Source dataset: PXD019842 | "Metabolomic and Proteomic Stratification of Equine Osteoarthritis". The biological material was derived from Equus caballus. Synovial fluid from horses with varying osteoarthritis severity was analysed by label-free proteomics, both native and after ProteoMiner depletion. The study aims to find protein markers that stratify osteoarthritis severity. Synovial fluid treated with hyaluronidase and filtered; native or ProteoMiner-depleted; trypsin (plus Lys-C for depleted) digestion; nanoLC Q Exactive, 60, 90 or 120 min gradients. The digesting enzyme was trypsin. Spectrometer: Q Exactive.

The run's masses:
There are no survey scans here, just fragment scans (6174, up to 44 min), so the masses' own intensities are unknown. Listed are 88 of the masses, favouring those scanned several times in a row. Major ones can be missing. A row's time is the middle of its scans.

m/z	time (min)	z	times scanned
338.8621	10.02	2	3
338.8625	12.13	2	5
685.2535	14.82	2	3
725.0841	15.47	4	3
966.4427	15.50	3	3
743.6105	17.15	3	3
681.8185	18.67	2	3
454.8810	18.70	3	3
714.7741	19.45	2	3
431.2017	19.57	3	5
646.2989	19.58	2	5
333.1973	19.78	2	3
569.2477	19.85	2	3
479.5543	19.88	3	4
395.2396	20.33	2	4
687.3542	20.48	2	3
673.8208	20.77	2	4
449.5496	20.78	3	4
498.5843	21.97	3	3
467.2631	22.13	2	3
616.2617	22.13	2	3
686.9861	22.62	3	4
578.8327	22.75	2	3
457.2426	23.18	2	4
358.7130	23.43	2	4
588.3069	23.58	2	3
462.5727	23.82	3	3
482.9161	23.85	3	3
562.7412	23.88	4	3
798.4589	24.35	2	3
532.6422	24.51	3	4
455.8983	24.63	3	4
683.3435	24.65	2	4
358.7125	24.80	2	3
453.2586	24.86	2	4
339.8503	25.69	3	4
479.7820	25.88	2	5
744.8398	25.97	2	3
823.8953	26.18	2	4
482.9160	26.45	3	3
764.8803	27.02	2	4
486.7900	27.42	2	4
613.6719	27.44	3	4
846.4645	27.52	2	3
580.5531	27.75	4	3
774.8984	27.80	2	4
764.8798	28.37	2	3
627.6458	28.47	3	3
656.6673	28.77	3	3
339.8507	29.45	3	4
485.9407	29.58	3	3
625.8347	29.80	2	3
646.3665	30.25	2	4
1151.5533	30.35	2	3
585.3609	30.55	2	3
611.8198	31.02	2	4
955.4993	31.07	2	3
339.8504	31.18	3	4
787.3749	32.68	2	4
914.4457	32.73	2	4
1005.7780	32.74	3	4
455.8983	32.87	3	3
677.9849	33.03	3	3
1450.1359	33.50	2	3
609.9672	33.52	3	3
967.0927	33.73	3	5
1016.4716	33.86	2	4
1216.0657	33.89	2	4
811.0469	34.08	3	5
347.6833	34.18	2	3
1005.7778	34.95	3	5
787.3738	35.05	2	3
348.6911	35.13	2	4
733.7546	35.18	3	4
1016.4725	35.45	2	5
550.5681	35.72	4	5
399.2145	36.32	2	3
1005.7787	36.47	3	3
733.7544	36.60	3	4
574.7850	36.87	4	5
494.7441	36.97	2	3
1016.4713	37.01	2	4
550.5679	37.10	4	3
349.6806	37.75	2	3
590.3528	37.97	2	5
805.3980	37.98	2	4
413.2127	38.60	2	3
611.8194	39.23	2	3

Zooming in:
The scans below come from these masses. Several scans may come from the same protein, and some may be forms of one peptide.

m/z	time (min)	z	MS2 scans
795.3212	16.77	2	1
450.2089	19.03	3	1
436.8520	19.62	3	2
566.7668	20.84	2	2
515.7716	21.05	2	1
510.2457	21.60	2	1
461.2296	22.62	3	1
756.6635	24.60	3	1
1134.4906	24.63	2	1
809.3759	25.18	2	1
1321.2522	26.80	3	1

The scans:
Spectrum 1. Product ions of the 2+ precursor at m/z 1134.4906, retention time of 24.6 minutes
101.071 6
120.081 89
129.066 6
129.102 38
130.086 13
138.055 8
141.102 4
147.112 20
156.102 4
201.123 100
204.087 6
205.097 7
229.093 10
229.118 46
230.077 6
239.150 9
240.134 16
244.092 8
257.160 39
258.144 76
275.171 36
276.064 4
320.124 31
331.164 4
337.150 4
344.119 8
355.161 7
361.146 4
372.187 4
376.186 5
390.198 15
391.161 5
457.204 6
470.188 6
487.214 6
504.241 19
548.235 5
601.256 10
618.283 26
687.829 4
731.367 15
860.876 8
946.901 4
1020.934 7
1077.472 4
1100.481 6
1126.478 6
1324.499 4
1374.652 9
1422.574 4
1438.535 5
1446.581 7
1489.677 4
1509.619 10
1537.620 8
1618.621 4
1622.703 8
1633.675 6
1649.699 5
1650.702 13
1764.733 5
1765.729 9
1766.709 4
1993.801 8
Marked peaks: y1 (147.112); y2 (275.171); y3 (390.198); y4 (504.241); y5 (618.283); y6 (731.367); y11 (1374.652); y11++ (687.829); y12 (1489.677); y13 (1649.699); y14++ (860.876); y16++ (946.901); b2 (229.118); b3 (376.186); b5 (548.235); b11 (1324.499); b12 (1438.535); b13 (1537.620); b14 (1650.702); b15 (1764.733); b17 (1993.801); y1-H2O (129.102); y1-NH3 (130.086); y2-H2O (257.160); y2-NH3 (258.144); y3-H2O (372.187); y4-NH3 (487.214); b6-H2O (601.256); b14-NH3 (1633.675); a2 (201.123); a13 (1509.619); a14 (1622.703); int. FG (205.097); int. NN (229.093); int. DN (230.077); int. DQ (244.092); int. C[+57.0215]D (276.064); int. FGD (320.124); int. NND (344.119); int. FGDA (391.161); int. LNND (457.204); imm. Q (101.071); imm. F (120.081); b15 13C (1765.729)
Top hit: DIFGDAC[+57.0215]DNC[+57.0215]RNVLNNDQK (prob. 0.99)

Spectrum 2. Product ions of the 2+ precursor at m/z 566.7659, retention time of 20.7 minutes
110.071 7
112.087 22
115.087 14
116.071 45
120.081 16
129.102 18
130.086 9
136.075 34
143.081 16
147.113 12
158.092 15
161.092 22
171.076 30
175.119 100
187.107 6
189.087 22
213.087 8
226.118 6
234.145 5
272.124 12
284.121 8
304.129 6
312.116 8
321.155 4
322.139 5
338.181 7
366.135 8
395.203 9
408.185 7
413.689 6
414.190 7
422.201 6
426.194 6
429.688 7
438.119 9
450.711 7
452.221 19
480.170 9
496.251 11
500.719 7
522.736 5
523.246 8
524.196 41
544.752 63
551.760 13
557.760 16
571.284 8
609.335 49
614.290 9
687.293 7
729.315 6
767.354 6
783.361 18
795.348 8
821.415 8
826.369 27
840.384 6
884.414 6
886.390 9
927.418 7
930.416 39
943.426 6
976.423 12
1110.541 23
Marked peaks: y1 (175.119); y2 (338.181); y3 (395.203); y4 (496.251); y5 (609.335); y7++ (422.201); y9++ (523.246); b2 (189.087); b5 (524.196); b8 (795.348); y1-NH3 (158.092); y2-NH3 (321.155); y6-NH3 (729.315); y7-NH3 (826.369); y7-NH3++ (413.689); y8-NH3 (927.418); b2-H2O (171.076); b3-H2O (272.124); a2 (161.092); a8 (767.354); parent-H2O++ (557.760); int. TGY-H2O (304.129); int. TGY (322.139); imm. R-NH3 (112.087); imm. Y (136.075); y7-NH3++ 13C (414.190)
Top hit: STTPDITGYR with a sodium ion in place of a proton (+21.982 Da) (unlocalised) (prob. 0.90)

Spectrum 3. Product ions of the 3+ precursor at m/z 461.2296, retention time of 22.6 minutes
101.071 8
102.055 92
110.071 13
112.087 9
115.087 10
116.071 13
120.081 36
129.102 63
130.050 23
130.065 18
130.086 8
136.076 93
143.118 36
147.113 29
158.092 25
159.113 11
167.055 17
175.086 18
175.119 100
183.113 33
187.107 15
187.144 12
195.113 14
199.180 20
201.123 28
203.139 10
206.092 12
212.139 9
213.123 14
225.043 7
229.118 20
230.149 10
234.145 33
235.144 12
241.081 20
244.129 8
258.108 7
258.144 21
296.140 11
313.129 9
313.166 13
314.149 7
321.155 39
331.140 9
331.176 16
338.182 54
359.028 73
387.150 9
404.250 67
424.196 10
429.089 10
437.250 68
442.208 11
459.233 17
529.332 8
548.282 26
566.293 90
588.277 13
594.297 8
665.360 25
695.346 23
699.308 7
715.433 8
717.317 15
Marked peaks: y1 (175.119); y2 (338.182); y3 (437.250); y4 (566.293); y5 (665.360); b2 (331.176); b3 (459.233); b4 (588.277); b5 (717.317); y1-NH3 (158.092); y2-NH3 (321.155); y4-H2O (548.282); b2-H2O (313.166); b2-NH3 (314.149); b3-NH3 (442.208); b5-H2O (699.308); int. QEE (387.150); imm. Q (101.071); imm. E (102.055); imm. R-NH3 (112.087); imm. Y (136.076)
Top hit: KW[+15.9949]QEEVEVYR (prob. 0.75)

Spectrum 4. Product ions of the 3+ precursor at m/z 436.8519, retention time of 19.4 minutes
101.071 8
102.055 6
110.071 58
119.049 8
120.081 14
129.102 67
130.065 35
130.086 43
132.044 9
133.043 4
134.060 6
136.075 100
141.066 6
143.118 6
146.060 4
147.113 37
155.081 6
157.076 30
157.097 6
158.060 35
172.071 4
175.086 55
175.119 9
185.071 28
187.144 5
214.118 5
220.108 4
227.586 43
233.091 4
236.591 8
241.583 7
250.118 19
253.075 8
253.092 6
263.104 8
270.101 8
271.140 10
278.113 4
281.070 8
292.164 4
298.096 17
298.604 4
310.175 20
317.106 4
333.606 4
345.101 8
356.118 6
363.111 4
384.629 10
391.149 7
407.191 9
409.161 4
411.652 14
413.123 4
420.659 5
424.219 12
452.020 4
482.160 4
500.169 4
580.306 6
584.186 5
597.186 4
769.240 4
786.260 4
Marked peaks: -
Top hit: not identified

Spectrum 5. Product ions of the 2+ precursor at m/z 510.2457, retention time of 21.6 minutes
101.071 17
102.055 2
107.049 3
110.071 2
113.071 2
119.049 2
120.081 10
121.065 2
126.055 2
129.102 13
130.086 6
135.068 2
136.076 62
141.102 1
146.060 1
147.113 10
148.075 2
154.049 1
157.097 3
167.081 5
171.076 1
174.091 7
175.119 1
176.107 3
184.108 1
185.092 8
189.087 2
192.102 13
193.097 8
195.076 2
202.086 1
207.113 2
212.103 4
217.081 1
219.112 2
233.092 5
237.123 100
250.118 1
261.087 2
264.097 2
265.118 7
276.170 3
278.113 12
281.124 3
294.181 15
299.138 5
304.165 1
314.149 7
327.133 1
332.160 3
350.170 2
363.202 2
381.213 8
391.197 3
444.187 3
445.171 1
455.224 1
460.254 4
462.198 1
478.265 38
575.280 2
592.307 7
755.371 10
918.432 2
Marked peaks: y1 (147.113); y2 (294.181); y3 (381.213); y4 (478.265); y5 (592.307); y6 (755.371); y7 (918.432); b2 (265.118); y1-H2O (129.102); y1-NH3 (130.086); y2-H2O (276.170); y3-H2O (363.202); y4-H2O (460.254); y5-NH3 (575.280); a2 (237.123); int. PS-CO (157.097); int. PS-H2O (167.081); int. NP-CO (184.108); int. PS (185.092); int. NP (212.103); int. YN-CO (250.118); int. YN (278.113); int. YY-CO (299.138); int. PSF-H2O (314.149); int. YY (327.133); int. PSF (332.160); int. YNPS (462.198); imm. F (120.081); imm. Y (136.076)
Top hit: TYYNPSFK (prob. 0.99)

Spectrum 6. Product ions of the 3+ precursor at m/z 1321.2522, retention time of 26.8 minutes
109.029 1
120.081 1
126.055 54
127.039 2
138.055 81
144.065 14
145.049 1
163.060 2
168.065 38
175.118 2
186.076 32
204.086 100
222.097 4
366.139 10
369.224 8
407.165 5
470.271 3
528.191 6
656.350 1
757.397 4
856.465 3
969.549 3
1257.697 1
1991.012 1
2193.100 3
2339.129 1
Marked peaks: -
Top hit: no peptide assigned

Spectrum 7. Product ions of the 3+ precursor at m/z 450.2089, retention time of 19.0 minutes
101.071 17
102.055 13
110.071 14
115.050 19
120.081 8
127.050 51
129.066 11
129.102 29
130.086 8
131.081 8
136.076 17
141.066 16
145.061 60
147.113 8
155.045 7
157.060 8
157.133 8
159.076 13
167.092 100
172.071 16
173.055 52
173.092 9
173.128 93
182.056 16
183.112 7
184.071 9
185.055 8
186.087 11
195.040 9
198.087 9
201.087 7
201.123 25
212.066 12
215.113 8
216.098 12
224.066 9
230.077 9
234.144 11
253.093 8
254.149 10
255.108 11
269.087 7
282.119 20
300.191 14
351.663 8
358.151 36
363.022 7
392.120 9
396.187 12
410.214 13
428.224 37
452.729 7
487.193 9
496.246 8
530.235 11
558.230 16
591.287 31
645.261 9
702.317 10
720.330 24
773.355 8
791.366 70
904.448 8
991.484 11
Marked peaks: y1 (147.113); y2 (234.144); y3 (428.224); y4 (591.287); y5 (720.330); y6 (791.366); y6++ (396.187); y7 (904.448); y7++ (452.729); y8 (991.484); y8++ (496.246); b2 (173.055); b3 (230.077); y1-H2O (129.102); y1-NH3 (130.086); y3-H2O (410.214); y5-H2O (702.317); y5-H2O++ (351.663); y6-H2O (773.355); b2-H2O (155.045); b3-H2O (212.066); b4-H2O (269.087); a2 (145.061); int. GGG (172.071); int. GGA (186.087); int. GAS-H2O (198.087); int. GAS (216.098); int. EYH[+57.0215] (487.193); int. AEYH[+57.0215] (558.230); imm. E (102.055); imm. H (110.071); imm. Y (136.076)
Top hit: DGGGASLAEYH[+57.0215]SK (prob. 0.90)

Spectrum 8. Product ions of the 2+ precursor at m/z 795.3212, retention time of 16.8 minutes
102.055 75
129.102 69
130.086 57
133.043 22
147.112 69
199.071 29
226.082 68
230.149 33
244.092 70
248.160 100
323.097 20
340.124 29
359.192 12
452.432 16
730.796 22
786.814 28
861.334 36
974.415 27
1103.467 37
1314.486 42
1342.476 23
Marked peaks: y1 (147.112); y2 (248.160); y7 (861.334); y8 (974.415); y9 (1103.467); y12++ (730.796); b2 (244.092); b11 (1342.476); y1-H2O (129.102); y1-NH3 (130.086); y2-H2O (230.149); b2-H2O (226.082); b3-H2O (340.124); a1 (102.055); a11 (1314.486); parent-NH3++ (786.814); imm. C(cam) (133.043)
Top hit: ENNEELTNSC[+57.0215]ETK and a sodium ion in place of a proton (+21.982 Da), position not fixed by the fragments (prob. 0.90)

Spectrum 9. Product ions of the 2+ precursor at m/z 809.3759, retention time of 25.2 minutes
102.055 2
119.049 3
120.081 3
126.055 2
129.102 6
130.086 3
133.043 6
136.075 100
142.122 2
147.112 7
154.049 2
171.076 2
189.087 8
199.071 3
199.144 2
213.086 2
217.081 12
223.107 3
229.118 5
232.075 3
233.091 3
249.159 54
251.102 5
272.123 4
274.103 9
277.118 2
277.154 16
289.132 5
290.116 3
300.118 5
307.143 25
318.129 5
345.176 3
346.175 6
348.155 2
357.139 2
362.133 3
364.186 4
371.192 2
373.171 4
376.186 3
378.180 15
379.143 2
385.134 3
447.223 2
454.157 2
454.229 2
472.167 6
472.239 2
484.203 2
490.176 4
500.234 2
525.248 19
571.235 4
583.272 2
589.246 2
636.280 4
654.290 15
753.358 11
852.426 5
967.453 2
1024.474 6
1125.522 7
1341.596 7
Marked peaks: -
Top hit: unidentified

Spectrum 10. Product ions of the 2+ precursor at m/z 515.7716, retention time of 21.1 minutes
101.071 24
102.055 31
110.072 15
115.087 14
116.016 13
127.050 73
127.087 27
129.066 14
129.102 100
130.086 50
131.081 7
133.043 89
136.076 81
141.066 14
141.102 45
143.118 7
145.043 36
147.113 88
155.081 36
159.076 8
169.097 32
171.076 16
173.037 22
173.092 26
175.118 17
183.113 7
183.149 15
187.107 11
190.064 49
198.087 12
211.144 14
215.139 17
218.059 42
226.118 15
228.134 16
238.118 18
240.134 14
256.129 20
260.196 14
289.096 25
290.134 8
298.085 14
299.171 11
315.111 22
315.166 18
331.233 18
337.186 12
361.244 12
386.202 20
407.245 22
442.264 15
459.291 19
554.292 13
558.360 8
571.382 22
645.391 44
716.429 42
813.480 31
Marked peaks: y1 (147.113); y2 (260.196); y3 (331.233); y4 (459.291); y5 (558.360); y6 (645.391); y7 (716.429); y8 (813.480); y8++ (407.245); b2 (218.059); b3 (315.111); y1-H2O (129.102); y1-NH3 (130.086); y4-NH3 (442.264); a1 (133.043); a2 (190.064); int. GPA (226.118); int. PAS-H2O (238.118); int. PAS (256.129); int. VQA (299.171); int. SVQ (315.166); int. ASVQ (386.202); int. PASVQA (554.292); imm. Q (101.071)
Top hit: C[+57.0215]GPASVQALK (prob. 0.99)

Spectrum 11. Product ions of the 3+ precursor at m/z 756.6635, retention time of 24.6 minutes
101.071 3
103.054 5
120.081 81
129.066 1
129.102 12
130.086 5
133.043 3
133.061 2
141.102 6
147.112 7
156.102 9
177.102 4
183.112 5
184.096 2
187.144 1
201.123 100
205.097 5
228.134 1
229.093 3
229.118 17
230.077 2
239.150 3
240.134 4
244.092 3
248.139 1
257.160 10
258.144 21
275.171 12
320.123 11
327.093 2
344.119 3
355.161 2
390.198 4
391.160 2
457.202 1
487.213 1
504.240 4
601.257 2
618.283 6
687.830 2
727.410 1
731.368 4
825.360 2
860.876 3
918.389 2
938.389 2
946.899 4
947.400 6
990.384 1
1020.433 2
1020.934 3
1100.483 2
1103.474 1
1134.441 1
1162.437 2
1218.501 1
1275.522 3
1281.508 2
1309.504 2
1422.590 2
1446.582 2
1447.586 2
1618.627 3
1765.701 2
Same neutral mass as scan 1, at another charge and at about the same time. The peaks in common include scan 1's y2, y3, y4, y5, y6, y11++, y14++ and y16++.
Marked peaks: y1 (147.112); y2 (275.171); y3 (390.198); y4 (504.240); y5 (618.283); y6 (731.368); y11++ (687.830); y13++ (825.360); y14++ (860.876); y15++ (918.389); y16++ (946.899); y17++ (1020.433); b2 (229.118); y1-H2O (129.102); y1-NH3 (130.086); y2-H2O (257.160); y2-NH3 (258.144); y4-NH3 (487.213); y16-NH3++ (938.389); b6-H2O (601.257); a2 (201.123); int. FG-CO (177.102); int. FG (205.097); int. LN (228.134); int. NN (229.093); int. DN (230.077); int. DQ (244.092); int. FGD (320.123); int. NND (344.119); int. FGDA (391.160); int. LNND (457.202); imm. Q (101.071); imm. F (120.081); imm. C(cam) (133.043); y16++ 13C (947.400); y17++ 13C (1020.934)
Top hit: DIFGDAC[+57.0215]DNC[+57.0215]RNVLNNDQK (prob. 0.99)

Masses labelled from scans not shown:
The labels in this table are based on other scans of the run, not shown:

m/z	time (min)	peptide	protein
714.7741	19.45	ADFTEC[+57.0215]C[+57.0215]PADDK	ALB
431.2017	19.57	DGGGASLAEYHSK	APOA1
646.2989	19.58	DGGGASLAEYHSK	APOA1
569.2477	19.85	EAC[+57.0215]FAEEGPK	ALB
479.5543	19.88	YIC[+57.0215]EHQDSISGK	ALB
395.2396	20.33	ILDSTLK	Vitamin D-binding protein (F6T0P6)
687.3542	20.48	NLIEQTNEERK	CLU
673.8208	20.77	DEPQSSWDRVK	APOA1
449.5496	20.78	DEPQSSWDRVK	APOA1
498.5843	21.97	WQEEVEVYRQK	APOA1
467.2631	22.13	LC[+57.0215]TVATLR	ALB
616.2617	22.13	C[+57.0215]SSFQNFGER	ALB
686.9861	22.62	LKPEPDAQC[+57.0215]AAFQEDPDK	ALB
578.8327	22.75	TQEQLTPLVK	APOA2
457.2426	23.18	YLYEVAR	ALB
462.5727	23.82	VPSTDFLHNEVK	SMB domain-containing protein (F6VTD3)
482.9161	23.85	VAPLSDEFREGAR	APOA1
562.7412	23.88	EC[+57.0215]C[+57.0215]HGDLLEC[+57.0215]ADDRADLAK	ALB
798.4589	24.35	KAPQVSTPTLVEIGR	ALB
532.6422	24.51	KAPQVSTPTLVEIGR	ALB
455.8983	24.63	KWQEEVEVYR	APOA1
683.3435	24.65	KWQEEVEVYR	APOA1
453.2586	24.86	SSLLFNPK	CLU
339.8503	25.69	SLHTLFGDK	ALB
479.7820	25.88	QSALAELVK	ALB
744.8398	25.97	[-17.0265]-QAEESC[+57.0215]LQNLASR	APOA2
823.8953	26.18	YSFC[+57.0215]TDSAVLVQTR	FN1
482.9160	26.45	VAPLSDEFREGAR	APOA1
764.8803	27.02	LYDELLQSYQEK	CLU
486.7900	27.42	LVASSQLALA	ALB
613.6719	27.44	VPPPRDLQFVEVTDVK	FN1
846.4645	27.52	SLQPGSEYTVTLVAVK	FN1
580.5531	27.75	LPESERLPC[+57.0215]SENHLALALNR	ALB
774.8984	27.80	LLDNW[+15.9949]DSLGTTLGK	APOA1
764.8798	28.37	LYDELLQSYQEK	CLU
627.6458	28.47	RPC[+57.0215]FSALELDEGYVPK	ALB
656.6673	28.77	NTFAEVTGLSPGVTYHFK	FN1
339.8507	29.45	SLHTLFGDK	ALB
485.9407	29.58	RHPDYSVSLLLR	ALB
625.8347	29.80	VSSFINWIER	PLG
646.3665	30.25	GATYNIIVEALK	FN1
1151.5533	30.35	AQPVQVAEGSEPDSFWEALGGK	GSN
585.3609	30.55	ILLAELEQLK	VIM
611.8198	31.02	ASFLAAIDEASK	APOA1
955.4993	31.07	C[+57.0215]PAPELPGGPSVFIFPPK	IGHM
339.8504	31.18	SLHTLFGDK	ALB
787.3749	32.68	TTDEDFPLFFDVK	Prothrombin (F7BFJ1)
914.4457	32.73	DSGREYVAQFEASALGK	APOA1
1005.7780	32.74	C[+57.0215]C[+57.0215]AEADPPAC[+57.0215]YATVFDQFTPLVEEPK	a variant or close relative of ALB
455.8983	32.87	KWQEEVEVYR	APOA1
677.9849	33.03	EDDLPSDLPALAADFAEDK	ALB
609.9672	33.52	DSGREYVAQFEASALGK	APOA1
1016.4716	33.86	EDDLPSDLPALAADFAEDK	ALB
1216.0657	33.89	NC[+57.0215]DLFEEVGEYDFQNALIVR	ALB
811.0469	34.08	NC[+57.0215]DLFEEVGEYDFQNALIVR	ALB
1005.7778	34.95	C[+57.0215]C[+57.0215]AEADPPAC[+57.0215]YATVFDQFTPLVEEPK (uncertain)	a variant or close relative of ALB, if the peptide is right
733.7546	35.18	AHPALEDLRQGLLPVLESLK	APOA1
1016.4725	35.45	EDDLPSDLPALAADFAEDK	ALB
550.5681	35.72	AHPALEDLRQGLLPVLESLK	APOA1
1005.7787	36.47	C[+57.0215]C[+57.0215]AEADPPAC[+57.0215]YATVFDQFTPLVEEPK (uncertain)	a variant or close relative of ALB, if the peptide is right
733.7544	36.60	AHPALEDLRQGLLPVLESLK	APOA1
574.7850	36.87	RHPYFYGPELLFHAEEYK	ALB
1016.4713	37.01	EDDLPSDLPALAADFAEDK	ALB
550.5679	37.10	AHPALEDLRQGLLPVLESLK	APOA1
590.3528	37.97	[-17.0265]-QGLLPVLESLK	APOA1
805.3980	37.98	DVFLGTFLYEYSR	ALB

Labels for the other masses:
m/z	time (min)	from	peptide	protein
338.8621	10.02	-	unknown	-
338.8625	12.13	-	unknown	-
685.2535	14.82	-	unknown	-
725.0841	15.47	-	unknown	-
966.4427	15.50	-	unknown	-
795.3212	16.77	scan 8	ENNEELTNSC[+57.0215]ETK with a sodium ion in place of a proton (+21.982 Da) (unlocalised)	KNG1
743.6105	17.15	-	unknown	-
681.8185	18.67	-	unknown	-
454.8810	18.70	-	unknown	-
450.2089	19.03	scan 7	DGGGASLAEYH[+57.0215]SK	APOA1
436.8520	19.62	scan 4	unknown	-
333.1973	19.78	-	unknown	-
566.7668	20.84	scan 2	STTPDITGYR and a sodium ion in place of a proton (+21.982 Da), position not fixed by the fragments	FN1
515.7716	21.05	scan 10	C[+57.0215]GPASVQALK	F13A1
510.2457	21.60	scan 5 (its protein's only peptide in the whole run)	TYYNPSFK	Ig-like domain-containing protein (A0A5F5PHD0) (rests on one peptide)
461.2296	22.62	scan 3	KW[+15.9949]QEEVEVYR (uncertain)	APOA1, if the peptide is right
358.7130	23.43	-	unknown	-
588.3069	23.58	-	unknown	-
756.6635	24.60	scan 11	DIFGDAC[+57.0215]DNC[+57.0215]RNVLNNDQK	THBS4
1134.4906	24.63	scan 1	DIFGDAC[+57.0215]DNC[+57.0215]RNVLNNDQK	THBS4
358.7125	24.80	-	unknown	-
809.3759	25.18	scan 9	unknown	-
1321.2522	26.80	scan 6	unknown	-
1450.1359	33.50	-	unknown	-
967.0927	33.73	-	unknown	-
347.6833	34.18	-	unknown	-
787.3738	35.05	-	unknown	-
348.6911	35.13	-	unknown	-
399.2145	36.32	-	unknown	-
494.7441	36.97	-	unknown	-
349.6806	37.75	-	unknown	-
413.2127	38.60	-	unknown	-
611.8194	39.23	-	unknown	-